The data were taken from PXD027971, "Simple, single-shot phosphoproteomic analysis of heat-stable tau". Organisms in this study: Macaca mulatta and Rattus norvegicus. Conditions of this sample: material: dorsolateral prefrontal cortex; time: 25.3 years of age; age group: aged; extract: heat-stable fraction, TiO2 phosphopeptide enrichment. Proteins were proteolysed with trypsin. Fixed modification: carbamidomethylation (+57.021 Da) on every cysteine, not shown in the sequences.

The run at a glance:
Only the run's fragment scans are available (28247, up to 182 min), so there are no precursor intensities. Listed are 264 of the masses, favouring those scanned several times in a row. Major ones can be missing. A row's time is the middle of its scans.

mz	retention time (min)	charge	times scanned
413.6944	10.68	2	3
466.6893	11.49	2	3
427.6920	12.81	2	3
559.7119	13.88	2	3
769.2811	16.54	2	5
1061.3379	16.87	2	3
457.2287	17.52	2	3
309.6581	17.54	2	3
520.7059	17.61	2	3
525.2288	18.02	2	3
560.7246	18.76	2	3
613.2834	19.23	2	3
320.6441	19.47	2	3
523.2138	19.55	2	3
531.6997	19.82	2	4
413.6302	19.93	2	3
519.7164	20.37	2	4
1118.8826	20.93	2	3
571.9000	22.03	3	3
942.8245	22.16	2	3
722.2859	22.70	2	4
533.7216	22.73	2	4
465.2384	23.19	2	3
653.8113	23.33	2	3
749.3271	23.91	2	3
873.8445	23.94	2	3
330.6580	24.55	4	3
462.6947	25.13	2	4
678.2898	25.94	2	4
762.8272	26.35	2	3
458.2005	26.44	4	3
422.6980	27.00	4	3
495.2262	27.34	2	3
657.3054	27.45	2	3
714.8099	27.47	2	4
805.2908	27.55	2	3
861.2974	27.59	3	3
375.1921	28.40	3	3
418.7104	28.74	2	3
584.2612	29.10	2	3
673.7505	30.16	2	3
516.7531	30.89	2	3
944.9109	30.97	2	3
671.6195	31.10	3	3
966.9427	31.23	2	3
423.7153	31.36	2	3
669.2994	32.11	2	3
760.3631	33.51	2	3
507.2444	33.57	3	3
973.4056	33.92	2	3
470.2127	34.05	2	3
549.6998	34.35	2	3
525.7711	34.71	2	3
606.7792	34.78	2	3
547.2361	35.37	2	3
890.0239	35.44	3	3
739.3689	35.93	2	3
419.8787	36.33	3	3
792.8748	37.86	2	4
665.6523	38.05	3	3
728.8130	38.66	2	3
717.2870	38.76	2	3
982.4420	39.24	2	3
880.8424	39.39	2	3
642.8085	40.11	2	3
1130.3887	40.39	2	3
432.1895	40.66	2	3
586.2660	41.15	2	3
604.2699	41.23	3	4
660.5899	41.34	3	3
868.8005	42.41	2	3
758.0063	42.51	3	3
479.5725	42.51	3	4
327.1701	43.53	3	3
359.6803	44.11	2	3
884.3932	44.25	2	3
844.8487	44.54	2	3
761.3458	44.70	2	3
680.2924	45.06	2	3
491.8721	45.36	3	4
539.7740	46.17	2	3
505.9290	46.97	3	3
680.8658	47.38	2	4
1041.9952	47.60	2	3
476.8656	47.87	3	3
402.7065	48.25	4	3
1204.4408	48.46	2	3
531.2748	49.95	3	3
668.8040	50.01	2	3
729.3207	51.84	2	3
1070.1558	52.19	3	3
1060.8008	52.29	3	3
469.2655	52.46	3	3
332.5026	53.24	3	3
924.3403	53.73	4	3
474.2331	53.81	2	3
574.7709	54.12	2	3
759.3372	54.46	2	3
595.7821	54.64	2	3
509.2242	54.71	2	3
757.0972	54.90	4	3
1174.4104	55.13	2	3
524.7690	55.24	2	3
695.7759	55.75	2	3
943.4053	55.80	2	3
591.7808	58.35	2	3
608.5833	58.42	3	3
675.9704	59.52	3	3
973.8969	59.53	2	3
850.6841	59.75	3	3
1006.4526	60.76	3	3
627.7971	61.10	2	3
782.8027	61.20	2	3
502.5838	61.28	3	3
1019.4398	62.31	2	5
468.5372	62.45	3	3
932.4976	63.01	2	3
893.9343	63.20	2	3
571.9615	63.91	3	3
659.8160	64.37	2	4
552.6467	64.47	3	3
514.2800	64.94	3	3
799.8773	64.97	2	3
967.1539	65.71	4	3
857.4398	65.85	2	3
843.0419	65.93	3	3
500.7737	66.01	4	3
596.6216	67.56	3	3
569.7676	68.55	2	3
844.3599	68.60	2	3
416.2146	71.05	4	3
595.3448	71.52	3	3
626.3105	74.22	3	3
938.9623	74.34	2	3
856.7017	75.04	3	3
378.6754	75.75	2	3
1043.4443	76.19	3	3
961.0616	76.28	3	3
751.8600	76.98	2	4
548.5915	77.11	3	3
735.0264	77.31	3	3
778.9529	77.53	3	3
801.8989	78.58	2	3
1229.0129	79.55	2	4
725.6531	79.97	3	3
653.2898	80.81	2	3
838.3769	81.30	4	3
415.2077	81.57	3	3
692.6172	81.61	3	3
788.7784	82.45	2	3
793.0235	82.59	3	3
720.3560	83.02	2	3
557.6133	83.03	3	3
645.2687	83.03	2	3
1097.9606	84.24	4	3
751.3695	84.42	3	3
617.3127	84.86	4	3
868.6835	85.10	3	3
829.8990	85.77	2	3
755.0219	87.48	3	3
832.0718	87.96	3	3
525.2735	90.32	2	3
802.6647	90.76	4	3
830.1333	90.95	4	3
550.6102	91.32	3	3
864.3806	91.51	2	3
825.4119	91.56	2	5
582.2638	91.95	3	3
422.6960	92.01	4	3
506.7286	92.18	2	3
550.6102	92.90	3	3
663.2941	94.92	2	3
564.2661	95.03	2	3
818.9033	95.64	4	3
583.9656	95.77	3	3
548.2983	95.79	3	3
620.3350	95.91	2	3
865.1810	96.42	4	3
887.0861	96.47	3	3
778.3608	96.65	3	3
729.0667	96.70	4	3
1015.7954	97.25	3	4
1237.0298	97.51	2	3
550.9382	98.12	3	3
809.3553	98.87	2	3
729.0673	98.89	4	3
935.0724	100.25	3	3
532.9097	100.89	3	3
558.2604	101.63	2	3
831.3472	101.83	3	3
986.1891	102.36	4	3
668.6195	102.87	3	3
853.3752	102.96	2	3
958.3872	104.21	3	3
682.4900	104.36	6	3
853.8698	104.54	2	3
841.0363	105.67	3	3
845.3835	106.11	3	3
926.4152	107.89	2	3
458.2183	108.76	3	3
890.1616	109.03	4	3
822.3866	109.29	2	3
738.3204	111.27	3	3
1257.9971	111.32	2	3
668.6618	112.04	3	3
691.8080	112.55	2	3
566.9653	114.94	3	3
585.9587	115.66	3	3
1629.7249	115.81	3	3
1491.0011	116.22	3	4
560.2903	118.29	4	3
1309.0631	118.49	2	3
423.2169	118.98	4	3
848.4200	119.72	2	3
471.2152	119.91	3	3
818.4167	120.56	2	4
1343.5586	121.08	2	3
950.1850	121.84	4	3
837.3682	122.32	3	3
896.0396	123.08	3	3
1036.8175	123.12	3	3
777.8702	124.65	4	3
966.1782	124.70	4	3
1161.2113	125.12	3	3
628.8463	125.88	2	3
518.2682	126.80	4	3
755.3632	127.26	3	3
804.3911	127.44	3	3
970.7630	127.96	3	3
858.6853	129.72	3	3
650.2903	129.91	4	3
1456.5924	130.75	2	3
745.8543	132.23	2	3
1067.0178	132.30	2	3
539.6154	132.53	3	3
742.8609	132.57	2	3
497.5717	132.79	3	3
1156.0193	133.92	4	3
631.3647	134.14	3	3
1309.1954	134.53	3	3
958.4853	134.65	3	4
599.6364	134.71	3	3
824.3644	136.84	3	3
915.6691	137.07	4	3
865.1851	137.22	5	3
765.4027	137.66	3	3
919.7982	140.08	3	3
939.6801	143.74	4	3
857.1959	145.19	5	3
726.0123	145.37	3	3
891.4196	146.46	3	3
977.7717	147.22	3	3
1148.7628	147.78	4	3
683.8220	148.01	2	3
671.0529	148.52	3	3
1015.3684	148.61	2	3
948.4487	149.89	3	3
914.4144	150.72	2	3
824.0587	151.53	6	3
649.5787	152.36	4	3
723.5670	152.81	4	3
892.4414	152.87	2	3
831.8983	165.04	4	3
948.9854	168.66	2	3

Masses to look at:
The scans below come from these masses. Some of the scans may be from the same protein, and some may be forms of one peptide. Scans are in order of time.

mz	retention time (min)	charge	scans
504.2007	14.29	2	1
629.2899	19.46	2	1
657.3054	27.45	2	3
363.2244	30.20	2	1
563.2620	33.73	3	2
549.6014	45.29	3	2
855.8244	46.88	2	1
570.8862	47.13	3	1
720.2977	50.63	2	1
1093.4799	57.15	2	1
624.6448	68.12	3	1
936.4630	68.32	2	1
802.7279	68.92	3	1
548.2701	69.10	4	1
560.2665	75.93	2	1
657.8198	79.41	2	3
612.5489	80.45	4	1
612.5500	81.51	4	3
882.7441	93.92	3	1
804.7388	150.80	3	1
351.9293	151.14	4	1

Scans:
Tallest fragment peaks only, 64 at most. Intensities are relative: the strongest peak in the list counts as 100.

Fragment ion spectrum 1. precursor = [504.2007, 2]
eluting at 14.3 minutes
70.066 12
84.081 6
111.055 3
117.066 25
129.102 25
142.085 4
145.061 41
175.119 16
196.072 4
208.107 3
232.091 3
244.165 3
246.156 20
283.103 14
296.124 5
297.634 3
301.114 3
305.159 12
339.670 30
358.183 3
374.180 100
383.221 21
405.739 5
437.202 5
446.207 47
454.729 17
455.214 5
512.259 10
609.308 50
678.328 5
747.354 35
Peak identities: y_1 175.12 | y_2 246.16 | y_4 512.26 | y_5 609.31 | y_5++ 305.16 | b_2 145.06 | b_3 232.09 | y_6-H3PO4 678.33 | y_6-H3PO4++ 339.67 | b_4-H3PO4 301.11 | a_2 117.07 | precursor-H3PO4++ 455.21 | P immonium 70.07
Rank 1: SGSS(ph)PEHAR
Certainty: almost certain

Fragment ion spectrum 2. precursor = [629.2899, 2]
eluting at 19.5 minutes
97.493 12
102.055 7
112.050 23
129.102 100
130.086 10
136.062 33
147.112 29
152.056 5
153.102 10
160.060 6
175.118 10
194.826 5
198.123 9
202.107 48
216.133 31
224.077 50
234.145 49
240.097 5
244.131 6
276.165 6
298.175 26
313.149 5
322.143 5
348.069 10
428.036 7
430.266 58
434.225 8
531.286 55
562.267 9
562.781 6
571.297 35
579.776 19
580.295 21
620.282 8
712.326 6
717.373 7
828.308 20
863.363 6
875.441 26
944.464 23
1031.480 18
Peak identities: y_1 147.11 | y_2 234.15 | y_4 430.27 | y_7 717.37 | y_9 875.44 | b_2 216.13 | b_8 828.31 | y_1-H2O 129.10 | y_1-NH3 130.09 | y_10-H3PO4 944.46 | y_11-H3PO4 1031.48 | b_2-H2O 198.12 | precursor-H3PO4++ 580.30 | precursor-H2O++ 620.28 | E immonium 102.06
Rank 1: KSS(ph)GTGTEPVSK
Certainty: highly likely
Other contenders: KS(ph)SGTGTEPVSK, less likely
Same sequence; the site is what is uncertain.

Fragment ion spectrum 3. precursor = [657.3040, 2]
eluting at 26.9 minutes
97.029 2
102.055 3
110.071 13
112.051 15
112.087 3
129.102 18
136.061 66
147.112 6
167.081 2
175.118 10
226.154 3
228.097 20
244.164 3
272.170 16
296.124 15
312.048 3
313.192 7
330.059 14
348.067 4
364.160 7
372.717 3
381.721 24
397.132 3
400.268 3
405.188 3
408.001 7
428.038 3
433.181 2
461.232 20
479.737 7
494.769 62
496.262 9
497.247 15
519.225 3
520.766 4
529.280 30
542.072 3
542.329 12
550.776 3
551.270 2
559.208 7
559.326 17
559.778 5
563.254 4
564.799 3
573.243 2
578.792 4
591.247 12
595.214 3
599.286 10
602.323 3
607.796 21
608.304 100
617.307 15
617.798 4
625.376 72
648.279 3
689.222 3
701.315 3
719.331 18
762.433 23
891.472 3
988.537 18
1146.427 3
Peak identities: y_1 175.12 | y_2 272.17 | y_3 400.27 | y_5 625.38 | y_5++ 313.19 | y_6 762.43 | y_6++ 381.72 | y_7 891.47 | y_8 988.54 | y_8++ 494.77 | b_6 689.22 | y_9-H3PO4++ 529.28 | y_10-H3PO4++ 564.80 | b_3-H3PO4 228.10 | b_6-H3PO4 591.25 | int KP 226.15 | int PEH 364.16 | E immonium 102.06 | H immonium 110.07 | R-NH3 immonium 112.09
Rank 1: SAS(ph)PEHPQKPR
Certainty: almost certain

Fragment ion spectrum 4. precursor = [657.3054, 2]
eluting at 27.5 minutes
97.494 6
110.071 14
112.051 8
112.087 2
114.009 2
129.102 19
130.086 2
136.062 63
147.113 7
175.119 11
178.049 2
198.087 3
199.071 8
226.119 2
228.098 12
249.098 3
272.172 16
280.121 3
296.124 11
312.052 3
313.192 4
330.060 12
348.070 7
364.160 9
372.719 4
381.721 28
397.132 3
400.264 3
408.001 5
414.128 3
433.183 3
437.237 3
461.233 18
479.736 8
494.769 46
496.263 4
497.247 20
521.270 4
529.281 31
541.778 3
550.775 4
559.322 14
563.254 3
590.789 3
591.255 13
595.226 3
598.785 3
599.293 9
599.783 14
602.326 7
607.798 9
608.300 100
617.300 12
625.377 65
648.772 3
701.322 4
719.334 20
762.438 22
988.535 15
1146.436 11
Same precursor as scan 3. Shared peaks include scan 3's y_2, y_3, y_5, y_5++, y_6, y_6++, y_8 and y_8++.
Peak identities: y_1 175.12 | y_2 272.17 | y_3 400.26 | y_5 625.38 | y_5++ 313.19 | y_6 762.44 | y_6++ 381.72 | y_8 988.54 | y_8++ 494.77 | y_7-H2O++ 437.24 | y_9-H3PO4++ 529.28 | b_3-H3PO4 228.10 | b_6-H3PO4 591.26 | int PEH 364.16 | H immonium 110.07 | R-NH3 immonium 112.09
Rank 1: SAS(ph)PEHPQKPR
Certainty: highly likely

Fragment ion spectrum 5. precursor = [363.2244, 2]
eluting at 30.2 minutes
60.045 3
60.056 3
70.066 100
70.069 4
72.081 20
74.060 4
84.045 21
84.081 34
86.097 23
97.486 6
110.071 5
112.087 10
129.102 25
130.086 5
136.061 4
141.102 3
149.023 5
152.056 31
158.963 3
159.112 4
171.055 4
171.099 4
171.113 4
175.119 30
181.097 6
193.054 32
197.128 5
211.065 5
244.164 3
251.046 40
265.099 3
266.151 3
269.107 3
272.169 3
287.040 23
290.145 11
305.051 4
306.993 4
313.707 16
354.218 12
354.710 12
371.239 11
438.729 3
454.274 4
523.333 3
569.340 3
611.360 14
Peak identities: y_1-H2O 129.10 | y_1-NH3 130.09 | precursor-H2O++ 354.22 | precursor-NH3++ 354.71 | K-NH3 immonium 84.08 | H immonium 110.07
Rank 1: KAGKHGK
Certainty: about even

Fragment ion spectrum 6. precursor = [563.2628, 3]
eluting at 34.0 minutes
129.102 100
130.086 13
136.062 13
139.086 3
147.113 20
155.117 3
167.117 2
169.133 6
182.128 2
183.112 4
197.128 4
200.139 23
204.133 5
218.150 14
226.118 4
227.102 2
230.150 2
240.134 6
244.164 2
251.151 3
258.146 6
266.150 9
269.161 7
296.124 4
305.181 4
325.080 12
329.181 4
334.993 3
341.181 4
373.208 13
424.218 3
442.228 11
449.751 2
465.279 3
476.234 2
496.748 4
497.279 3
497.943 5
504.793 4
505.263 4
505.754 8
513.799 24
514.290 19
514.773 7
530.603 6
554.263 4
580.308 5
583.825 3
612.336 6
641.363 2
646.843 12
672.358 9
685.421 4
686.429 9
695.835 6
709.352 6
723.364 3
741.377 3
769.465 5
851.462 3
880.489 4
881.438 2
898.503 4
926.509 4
Peak identities: none
Rank 1: unassigned

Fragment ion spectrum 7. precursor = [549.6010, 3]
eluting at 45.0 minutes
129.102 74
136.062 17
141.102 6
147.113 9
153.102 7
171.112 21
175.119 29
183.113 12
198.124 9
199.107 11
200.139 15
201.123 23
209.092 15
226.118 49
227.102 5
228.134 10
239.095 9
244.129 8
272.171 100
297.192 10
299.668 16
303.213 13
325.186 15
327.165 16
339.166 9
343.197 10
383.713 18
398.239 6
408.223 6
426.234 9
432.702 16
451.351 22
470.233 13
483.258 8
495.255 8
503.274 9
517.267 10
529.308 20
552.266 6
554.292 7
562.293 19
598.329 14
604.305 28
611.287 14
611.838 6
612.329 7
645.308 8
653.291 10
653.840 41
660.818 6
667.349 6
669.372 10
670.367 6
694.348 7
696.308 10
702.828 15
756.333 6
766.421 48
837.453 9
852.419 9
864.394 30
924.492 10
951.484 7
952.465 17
Peak identities: y_1 175.12 | y_2 272.17 | y_5 696.31 | y_7 864.39 | y_7++ 432.70 | y_12++ 611.29 | y_13++ 660.82 | b_2 199.11 | b_3 327.17 | b_4 426.23 | b_5 483.26 | b_6 554.29 | b_11 951.48 | y_4-H3PO4 470.23 | y_5-H3PO4 598.33 | y_5-H3PO4++ 299.67 | y_6-H3PO4 669.37 | y_7-H3PO4 766.42 | y_7-H3PO4++ 383.71 | y_8-H3PO4 837.45 | y_9-H3PO4 924.49 | y_12-H3PO4++ 562.29 | b_4-H2O 408.22 | b_8-H2O 694.35 | a_2 171.11 | a_4 398.24 | int PQ-CO 198.12 | int AK 200.14 | int PQ 226.12 | int QV 228.13 | int PAK 297.19 | int PQV 325.19
Rank 1: TPQVGAASAPAKES(ph)PR
Certainty: almost certain

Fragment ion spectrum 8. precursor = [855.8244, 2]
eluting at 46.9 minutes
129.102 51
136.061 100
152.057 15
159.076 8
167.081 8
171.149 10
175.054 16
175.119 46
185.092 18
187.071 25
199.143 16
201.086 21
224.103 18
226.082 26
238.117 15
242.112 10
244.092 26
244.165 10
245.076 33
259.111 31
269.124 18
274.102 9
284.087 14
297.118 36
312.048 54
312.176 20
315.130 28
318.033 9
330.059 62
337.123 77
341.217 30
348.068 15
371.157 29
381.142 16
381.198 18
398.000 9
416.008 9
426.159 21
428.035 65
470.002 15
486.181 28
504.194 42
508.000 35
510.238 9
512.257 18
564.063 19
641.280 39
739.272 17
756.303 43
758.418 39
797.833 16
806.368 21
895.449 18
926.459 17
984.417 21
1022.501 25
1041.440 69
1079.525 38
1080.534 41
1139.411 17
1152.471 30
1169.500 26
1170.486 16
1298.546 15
Peak identities: y_1 175.12 | y_2 312.18 | y_5 739.27 | y_9 1139.41 | b_2 244.09 | b_3 315.13 | y_3-H3PO4 381.20 | y_4-H3PO4 510.24 | y_5-H3PO4 641.28 | y_6-H3PO4 756.30 | y_8-H3PO4 984.42 | y_9-H3PO4 1041.44 | y_10-H3PO4 1169.50 | y_11-H3PO4 1298.55 | b_2-H2O 226.08 | b_3-H2O 297.12 | b_4-H2O 426.16
Rank 1: ENAEQGEVDMES(ph)HR
Certainty: almost certain

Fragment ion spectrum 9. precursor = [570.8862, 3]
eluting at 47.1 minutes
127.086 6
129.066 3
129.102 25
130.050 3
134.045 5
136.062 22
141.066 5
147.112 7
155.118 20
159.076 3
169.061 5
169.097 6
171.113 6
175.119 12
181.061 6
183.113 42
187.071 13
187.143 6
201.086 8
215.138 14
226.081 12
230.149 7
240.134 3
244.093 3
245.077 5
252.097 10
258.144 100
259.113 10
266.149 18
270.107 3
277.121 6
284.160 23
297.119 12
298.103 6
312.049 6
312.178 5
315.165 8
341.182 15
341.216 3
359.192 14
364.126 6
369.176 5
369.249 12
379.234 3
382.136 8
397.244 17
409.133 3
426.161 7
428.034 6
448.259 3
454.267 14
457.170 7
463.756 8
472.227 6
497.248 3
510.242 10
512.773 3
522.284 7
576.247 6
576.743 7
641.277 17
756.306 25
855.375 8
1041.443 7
Same neutral mass as scan 8, in a different charge state and at about the same time. Shared peaks include that scan's b_2, y_1 and y_2.
Peak identities: y_1 175.12 | y_2 312.18 | b_2 244.09 | y_4-H3PO4 510.24 | y_5-H3PO4 641.28 | y_6-H3PO4 756.31 | y_7-H3PO4 855.38 | y_9-H3PO4 1041.44 | b_2-H2O 226.08 | b_3-H2O 297.12 | b_3-NH3 298.10 | b_4-H2O 426.16
Rank 1: ENAEQGEVDMES(ph)HR
Certainty: almost certain

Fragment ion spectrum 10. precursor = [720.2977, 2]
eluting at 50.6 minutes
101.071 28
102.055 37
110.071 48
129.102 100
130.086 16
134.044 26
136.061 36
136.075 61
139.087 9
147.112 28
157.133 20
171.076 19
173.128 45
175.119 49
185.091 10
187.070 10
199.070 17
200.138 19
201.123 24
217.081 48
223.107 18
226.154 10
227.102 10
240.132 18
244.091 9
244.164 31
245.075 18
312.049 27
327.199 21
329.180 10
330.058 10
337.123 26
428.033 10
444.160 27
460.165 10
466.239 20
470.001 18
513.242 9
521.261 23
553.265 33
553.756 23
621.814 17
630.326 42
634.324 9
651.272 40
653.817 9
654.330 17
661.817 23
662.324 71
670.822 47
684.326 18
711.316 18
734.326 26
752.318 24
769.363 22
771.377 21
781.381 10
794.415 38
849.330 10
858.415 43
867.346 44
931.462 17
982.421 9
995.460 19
Peak identities: y_1 147.11 | y_2 244.16 | y_5 651.27 | y_6 752.32 | y_7 867.35 | b_2 217.08 | b_4 460.17 | y_1-H2O 129.10 | y_1-NH3 130.09 | y_2-H2O 226.15 | y_3-H3PO4 327.20 | y_7-H3PO4 769.36 | y_7-H2O 849.33 | b_2-H2O 199.07 | E immonium 102.06
Rank 1: TDENIDTPET(ph)PK
Certainty: almost certain

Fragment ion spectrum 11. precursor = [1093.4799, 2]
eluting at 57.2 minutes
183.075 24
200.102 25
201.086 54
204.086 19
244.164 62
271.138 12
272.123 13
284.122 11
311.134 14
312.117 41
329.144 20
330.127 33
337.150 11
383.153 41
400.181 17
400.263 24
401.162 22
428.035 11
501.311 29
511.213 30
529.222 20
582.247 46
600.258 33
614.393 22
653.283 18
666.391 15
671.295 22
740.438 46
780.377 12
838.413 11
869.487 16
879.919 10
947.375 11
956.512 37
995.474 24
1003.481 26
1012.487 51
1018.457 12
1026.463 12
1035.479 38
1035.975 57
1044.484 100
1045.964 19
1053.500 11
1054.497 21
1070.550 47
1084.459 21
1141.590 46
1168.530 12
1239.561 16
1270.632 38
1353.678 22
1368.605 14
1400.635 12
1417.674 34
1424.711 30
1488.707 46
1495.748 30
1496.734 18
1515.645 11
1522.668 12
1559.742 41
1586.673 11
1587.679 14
Peak identities: y_2 244.16 | y_3 400.26 | y_4 501.31 | y_5 614.39 | y_7 838.41 | y_9 1054.50 | y_10 1168.53 | y_11 1239.56 | y_12 1368.61 | y_13 1515.65 | y_14 1586.67 | b_2 201.09 | b_3 330.13 | b_4 401.16 | b_5 529.22 | b_6 600.26 | b_7 671.30 | b_9 947.38 | y_7-H3PO4 740.44 | y_8-H3PO4 869.49 | y_9-H3PO4 956.51 | y_10-H3PO4 1070.55 | y_11-H3PO4 1141.59 | y_12-H3PO4 1270.63 | y_13-H3PO4 1417.67 | y_14-H3PO4 1488.71 | y_15-H3PO4 1559.74 | y_15-H3PO4++ 780.38 | y_17-H3PO4++ 879.92 | b_2-H2O 183.08 | b_3-H2O 312.12 | b_4-H2O 383.15 | b_5-H2O 511.21 | b_6-H2O 582.25 | b_7-H2O 653.28 | precursor-H3PO4++ 1044.48 | precursor-H2O++ 1084.46 | int AQ 200.10 | int AQA 271.14 | int AEA 272.12 | int EAQ-H2O 311.13 | int EAQ 329.14 | int AEAQ 400.18 | y_14 13C 1587.68
Rank 1: EAEAQAAM(ox)EANSEGS(ph)LTRPK
Certainty: almost certain

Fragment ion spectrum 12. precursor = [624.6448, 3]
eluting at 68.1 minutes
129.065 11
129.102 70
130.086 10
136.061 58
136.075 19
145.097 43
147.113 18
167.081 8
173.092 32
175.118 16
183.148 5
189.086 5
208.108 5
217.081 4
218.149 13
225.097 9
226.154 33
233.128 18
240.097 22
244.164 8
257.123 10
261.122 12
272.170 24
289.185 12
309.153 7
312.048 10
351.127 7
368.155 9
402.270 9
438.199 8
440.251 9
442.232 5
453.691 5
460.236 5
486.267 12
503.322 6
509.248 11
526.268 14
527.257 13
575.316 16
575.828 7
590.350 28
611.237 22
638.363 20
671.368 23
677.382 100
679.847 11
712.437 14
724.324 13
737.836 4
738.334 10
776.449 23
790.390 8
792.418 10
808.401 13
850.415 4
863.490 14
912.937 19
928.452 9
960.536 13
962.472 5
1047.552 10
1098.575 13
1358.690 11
Peak identities: y_1 147.11 | y_2 218.15 | y_3 289.19 | y_3++ 145.10 | y_4 402.27 | y_5 503.32 | y_6 590.35 | y_7 677.38 | y_8 776.45 | y_9 863.49 | y_10 960.54 | y_16++ 850.42 | b_2 173.09 | y_1-H2O 129.10 | y_1-NH3 130.09 | int PKPY 486.27 | Y immonium 136.08
Rank 1: ATPKPYSS(ph)PSVSSTLAAK
Certainty: about even
Other contenders: ATPKPY(ph)SSPSVSSTLAAK, less likely; ATPKPYS(ph)SPSVSSTLAAK, less likely
Same sequence; the site is what is uncertain.

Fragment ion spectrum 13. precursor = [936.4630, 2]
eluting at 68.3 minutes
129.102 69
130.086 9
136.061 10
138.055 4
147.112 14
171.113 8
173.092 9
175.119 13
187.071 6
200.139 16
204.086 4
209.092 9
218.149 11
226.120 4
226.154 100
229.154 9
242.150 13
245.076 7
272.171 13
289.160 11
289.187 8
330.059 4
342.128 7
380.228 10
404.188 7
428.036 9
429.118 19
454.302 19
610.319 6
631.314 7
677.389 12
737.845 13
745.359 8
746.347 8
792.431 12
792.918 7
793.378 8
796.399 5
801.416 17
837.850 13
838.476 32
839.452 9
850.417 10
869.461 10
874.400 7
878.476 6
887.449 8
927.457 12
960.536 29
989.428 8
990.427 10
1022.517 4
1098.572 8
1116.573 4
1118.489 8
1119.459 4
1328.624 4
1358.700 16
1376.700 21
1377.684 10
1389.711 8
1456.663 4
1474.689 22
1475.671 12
Peak identities: y_1 147.11 | y_2 218.15 | y_3 289.19 | y_7 677.39 | y_10 960.54 | y_14 1474.69 | y_14++ 737.85 | y_16++ 850.42 | b_2 173.09 | y_1-H2O 129.10 | y_1-NH3 130.09 | y_2-H2O 200.14 | y_14-H3PO4 1376.70 | y_14-H2O 1456.66 | y_15-NH3++ 793.38 | b_4-H2O 380.23 | a_3 242.15 | precursor-H2O++ 927.46
Rank 1: ATPKPYSS(ph)PSVSSTLAAK
Certainty: about even
Other contenders: ATPKPYS(ph)SPSVSSTLAAK, less likely
Same sequence; the site is what is uncertain.

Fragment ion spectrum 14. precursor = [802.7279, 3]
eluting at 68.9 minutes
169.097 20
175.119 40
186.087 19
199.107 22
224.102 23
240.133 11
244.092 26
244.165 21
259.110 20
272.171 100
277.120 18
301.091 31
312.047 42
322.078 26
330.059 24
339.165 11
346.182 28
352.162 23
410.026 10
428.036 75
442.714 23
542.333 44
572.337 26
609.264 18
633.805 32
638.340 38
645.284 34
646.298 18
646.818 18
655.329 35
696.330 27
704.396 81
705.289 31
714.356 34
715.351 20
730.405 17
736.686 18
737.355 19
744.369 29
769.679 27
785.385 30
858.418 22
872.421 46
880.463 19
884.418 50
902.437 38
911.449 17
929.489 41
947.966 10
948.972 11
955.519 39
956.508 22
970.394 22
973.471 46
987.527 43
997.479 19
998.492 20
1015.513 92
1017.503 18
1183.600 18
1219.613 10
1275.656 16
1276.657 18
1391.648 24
Peak identities: y_5 542.33 | y_7 730.41 | y_9 955.52 | y_13 1391.65 | y_13++ 696.33 | b_7 645.28 | b_8 744.37 | b_10 902.44 | b_11 1015.51 | b_13 1183.60 | y_17-H2O++ 872.42 | b_10-H2O 884.42 | b_10-H2O++ 442.71 | b_11-NH3 998.49 | int GAD 244.09
Rank 1: SRGADSAVGTLPATS(ph)PQSTPVQAK
Certainty: highly likely
Other contenders: SRGADSAVGTLPAT(ph)SPQSTPVQAK, less likely
Same sequence; the site is what is uncertain.

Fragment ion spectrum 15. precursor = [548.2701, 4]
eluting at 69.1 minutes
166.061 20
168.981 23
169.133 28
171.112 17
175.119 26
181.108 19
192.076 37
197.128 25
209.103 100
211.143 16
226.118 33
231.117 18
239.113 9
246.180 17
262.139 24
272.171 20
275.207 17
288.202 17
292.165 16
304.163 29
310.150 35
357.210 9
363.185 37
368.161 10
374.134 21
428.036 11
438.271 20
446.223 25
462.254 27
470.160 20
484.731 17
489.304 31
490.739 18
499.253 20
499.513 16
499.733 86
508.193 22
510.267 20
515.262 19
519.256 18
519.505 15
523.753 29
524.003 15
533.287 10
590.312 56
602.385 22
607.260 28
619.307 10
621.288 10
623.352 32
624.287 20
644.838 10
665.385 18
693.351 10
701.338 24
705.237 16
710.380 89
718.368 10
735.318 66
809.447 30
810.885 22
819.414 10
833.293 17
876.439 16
Peak identities: y_2 262.14 | y_3 363.19 | y_4 462.25 | y_5 533.29 | y_6 590.31 | y_7 718.37 | y_8 819.41 | y_9 876.44 | b_2 209.10 | b_3 310.15 | b_7-H3PO4 701.34 | a_2 181.11
Rank 1: AHTPQS(ph)PHKHLGTQGAVTDK
Certainty: highly likely

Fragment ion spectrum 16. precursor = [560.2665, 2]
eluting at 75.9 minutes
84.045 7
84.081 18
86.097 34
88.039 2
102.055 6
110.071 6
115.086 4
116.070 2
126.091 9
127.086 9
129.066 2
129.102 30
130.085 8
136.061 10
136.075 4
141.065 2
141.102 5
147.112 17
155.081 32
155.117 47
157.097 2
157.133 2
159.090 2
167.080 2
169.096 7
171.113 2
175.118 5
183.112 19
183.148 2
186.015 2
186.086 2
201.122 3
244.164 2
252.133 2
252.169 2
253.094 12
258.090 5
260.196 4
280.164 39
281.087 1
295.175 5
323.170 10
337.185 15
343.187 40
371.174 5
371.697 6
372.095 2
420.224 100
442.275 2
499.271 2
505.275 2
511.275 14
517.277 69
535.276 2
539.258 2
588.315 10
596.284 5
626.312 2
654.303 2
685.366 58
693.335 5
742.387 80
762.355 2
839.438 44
Peak identities: y_1 147.11 | y_2 260.20 | y_3 420.22 | y_4 517.28 | y_5 588.32 | y_6 685.37 | y_6++ 343.19 | y_7 742.39 | y_7++ 371.70 | y_8 839.44 | b_2 281.09 | y_1-H2O 129.10 | y_1-NH3 130.09 | y_4-H2O 499.27 | b_2-H3PO4 183.11 | b_3-H3PO4 280.16 | b_4-H3PO4 337.19 | b_6-H3PO4 505.28 | b_8-H3PO4 762.36 | a_2 253.09 | precursor-H3PO4++ 511.28 | int PG-CO 127.09 | int PA-CO 141.10 | int PG 155.08 | int PA 169.10 | int PGP 252.13 | int PC 258.09 | int PGPA 323.17 | int PCL 371.17 | int PAPCL 539.26 | K-NH3 immonium 84.08 | L/I immonium 86.10
Rank 1: S(ph)LPGPAPCLK
Certainty: almost certain

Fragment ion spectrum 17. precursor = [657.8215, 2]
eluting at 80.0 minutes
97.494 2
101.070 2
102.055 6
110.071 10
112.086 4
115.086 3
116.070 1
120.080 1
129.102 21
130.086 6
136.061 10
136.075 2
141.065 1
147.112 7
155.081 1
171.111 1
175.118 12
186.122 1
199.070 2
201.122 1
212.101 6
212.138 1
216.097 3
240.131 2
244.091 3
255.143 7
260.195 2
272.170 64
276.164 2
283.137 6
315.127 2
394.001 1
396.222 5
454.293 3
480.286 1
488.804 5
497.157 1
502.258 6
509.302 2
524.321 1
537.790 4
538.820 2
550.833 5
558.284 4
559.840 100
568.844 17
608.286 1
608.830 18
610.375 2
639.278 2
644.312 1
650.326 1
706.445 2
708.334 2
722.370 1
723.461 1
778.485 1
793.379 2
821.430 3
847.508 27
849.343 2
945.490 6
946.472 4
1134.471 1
Peak identities: none
Rank 1: no reliable match

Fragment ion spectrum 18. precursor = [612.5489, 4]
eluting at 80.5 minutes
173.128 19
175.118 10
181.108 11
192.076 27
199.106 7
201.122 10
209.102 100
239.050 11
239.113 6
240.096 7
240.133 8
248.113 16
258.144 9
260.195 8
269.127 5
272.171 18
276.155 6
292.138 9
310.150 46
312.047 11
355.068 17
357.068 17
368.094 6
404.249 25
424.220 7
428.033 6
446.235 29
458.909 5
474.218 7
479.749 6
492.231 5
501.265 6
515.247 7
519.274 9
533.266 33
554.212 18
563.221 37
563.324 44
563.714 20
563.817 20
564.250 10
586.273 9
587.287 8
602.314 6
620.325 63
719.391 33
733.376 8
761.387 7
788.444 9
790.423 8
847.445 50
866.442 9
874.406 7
Compared with scan 15, this peptide measures about 257.12 Da heavier. Shared peaks include scan 15's b_2 and b_3. Shifted by that mass: that scan's y_6 to 847.45 (y_8 here).
Peak identities: y_2 276.16 | y_3 404.25 | y_4 519.27 | y_5 620.33 | y_6 719.39 | y_7 790.42 | y_8 847.45 | b_2 209.10 | b_3 310.15 | y_2-H2O 258.14 | y_4-H2O 501.27 | y_5-H2O 602.31 | y_9-NH3++ 479.75 | b_3-H2O 292.14 | a_2 181.11 | int VT-CO 173.13 | int TP 199.11 | int VT 201.12 | int HT 239.11 | int TDKE 474.22
Rank 1: AHTPQS(ph)PHKHLGTQGAVTDKEK
Certainty: more likely than not
Other contenders: AHTPQSPHKHLGT(ph)QGAVTDKEK, less likely
Same sequence; the site is what is uncertain.

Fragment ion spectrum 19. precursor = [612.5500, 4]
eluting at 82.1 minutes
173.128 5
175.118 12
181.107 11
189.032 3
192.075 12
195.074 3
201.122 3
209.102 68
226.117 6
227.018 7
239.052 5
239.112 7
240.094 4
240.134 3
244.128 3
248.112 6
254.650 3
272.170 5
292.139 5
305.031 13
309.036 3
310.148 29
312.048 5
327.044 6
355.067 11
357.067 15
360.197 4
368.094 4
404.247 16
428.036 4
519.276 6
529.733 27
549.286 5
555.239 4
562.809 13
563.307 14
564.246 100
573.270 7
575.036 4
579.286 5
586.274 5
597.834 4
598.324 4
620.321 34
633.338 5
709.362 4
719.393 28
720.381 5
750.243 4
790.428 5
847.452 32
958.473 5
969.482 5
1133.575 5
Against scan 15, this peptide measures about 257.12 Da heavier. Shared peaks include scan 15's b_2 and b_3. Shifted by that mass: that scan's y_9 to 1133.58 (y_11 here).
Peak identities: y_3 404.25 | y_4 519.28 | y_5 620.32 | y_6 719.39 | y_6++ 360.20 | y_7 790.43 | y_8 847.45 | y_11 1133.58 | b_2 209.10 | b_3 310.15 | y_9-NH3 958.47 | b_3-H2O 292.14 | a_2 181.11 | int VT-CO 173.13 | int VT 201.12 | int PQ 226.12 | int HT 239.11 | int DK 244.13
Rank 1: AHTPQS(ph)PHKHLGTQGAVTDKEK
Certainty: highly likely

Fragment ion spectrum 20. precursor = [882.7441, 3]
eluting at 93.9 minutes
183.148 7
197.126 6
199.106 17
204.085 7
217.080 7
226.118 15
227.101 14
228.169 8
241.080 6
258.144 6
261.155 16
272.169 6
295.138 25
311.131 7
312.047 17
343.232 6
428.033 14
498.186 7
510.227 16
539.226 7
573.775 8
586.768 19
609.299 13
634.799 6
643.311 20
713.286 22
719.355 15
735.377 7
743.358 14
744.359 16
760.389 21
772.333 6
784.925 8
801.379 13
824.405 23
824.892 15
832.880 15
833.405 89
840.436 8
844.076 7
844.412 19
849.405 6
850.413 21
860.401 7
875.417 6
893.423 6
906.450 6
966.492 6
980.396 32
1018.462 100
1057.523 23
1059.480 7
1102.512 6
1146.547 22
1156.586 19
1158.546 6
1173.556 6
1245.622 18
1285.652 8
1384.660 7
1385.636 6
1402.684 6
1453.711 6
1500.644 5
Peak identities: y_2 261.16 | y_6 719.36 | y_9 1018.46 | y_10 1146.55 | y_10++ 573.78 | y_11 1245.62 | y_14++ 784.93 | b_5 498.19 | b_7 713.29 | b_14 1500.64 | b_10-H3PO4 980.40 | b_11-H3PO4++ 539.23 | b_14-H3PO4 1402.68
Rank 1: TGSDHTNPTS(ph)PLLVKPSDLSEENK
Certainty: more likely than not
Other contenders: TGSDHTNPT(ph)SPLLVKPSDLSEENK, less likely
Same sequence; the site is what is uncertain.

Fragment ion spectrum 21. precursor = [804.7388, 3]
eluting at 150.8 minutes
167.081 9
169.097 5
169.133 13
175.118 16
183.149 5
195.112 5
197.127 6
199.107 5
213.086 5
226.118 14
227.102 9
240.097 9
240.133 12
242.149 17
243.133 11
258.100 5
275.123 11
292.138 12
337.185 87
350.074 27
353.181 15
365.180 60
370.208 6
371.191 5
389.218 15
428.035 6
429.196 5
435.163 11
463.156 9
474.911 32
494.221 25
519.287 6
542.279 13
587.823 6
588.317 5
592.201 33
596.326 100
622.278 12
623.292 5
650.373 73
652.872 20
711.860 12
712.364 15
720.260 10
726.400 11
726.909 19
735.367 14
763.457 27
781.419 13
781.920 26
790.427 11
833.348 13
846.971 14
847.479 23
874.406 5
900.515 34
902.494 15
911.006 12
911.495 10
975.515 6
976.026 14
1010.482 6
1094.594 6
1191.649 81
Peak identities: y_1 175.12 | y_5 650.37 | y_6 763.46 | y_7 900.52 | y_8++ 519.29 | y_9 1094.59 | y_10 1191.65 | y_10++ 596.33 | y_11++ 652.87 | y_12++ 726.40 | y_13++ 790.43 | y_14++ 846.97 | y_15++ 911.01 | y_16++ 975.52 | b_3 350.07 | b_4 463.16 | b_5 592.20 | b_6 720.26 | b_7 833.35 | y_10-NH3++ 587.82 | y_13-NH3++ 781.92 | y_15-NH3++ 902.49 | b_4-H3PO4 365.18 | b_5-H3PO4 494.22 | b_6-H3PO4 622.28 | b_7-H3PO4 735.37 | b_9-H3PO4 1010.48 | a_4 435.16 | int PQ 226.12 | int QL 242.15 | int LE 243.13 | int HH 275.12 | int PGH 292.14 | int LEQ-H2O 353.18 | int QLQ 370.21 | int LEQ 371.19 | int LQF 389.22 | int PGHH 429.20 | int PGHHL 542.28 | y_14++ 13C 847.48
Rank 1: (pyro)-QGT(ph)LEQLQFIPGHHLPQHLR
Certainty: almost certain

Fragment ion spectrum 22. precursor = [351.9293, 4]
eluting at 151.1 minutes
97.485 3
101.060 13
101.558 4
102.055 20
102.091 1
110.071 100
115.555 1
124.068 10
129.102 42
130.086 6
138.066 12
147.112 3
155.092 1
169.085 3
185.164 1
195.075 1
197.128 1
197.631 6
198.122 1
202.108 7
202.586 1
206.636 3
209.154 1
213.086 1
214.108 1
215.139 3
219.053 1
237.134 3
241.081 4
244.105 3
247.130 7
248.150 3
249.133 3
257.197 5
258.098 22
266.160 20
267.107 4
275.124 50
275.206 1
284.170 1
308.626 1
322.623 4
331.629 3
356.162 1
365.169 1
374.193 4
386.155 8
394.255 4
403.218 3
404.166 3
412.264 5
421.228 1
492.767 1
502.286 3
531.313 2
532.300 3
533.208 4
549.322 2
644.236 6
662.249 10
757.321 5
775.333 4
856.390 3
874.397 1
Peak identities: y_1 147.11 | y_2 275.21 | b_3 404.17 | b_3++ 202.59 | b_4 533.21 | b_4++ 267.11 | b_5 662.25 | b_5++ 331.63 | y_1-H2O 129.10 | y_1-NH3 130.09 | b_3-H2O 386.16 | b_4-H2O++ 258.10 | b_5-H2O 644.24 | b_5-H2O++ 322.62 | E immonium 102.06
Rank 1: RCSEEKPEGGKK
Certainty: about even

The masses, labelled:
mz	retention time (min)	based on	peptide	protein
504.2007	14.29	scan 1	SGSS(ph)PEHAR	CCDC85A
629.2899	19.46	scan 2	KSS(ph)GTGTEPVSK (site uncertain)	Aftiphilin clathrin-binding box domain-containing protein (G7NA67)
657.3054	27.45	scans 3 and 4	SAS(ph)PEHPQKPR	CCDC85A
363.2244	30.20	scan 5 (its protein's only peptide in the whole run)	KAGKHGK (only a guess)	UNC93A, if the peptide is right (rests on one peptide)
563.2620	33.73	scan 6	unassigned	-
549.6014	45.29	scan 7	TPQVGAASAPAKES(ph)PR	TCOF1
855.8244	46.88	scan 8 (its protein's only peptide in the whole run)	ENAEQGEVDMES(ph)HR	CD99 antigen (G7NS08) (rests on one peptide)
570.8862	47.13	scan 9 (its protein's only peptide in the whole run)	ENAEQGEVDMES(ph)HR	CD99 antigen (G7NS08) (rests on one peptide)
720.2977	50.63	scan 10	TDENIDTPET(ph)PK	Aftiphilin clathrin-binding box domain-containing protein (G7NA67)
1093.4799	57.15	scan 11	EAEAQAAM(ox)EANSEGS(ph)LTRPK	CPLX1
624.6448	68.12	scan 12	ATPKPYSS(ph)PSVSSTLAAK (site uncertain)	TCOF1
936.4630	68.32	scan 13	ATPKPYSS(ph)PSVSSTLAAK (site uncertain)	TCOF1
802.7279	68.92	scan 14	SRGADSAVGTLPATS(ph)PQSTPVQAK (site uncertain)	TCOF1
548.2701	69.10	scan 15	AHTPQS(ph)PHKHLGTQGAVTDK	IQSEC3
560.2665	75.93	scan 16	S(ph)LPGPAPCLK	AMPD2
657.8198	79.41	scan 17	unassigned	-
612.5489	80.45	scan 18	AHTPQS(ph)PHKHLGTQGAVTDKEK (site uncertain)	IQSEC3
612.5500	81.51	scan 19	AHTPQS(ph)PHKHLGTQGAVTDKEK	IQSEC3
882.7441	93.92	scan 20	TGSDHTNPTS(ph)PLLVKPSDLSEENK (site uncertain)	REPS1
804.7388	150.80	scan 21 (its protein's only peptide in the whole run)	(pyro)-QGT(ph)LEQLQFIPGHHLPQHLR	SHISA7 (rests on one peptide)
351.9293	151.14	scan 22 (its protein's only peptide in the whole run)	RCSEEKPEGGKK (uncertain)	Pphln1-ps1, if the peptide is right (rests on one peptide)

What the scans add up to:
- Scans 1, 3 and 4: 2 peptides of Coiled-coil domain containing 85A (CCDC85A, A0A1D5QUR1). These scans cover residues 250-260 and 319-327 of its 592 residues.
- Scans 2 and 10: 2 peptides of Aftiphilin clathrin-binding box domain-containing protein (EGK_05380, G7NA67). These scans cover residues 516-527 and 608-619 of its 936 residues.
- Scans 7, 12, 13 and 14: 3 peptides of Treacle ribosome biogenesis factor 1 (TCOF1, A0A5F8AIZ1). These scans cover residues 444-459, 1299-1322 and 1424-1441 of its 1652 residues.
- Scans 15, 18 and 19: 2 peptides of IQ motif and SEC7 domain-containing protein 3 (IQSEC3, F7HP69). These scans cover residues 132-153 of its 1187 residues.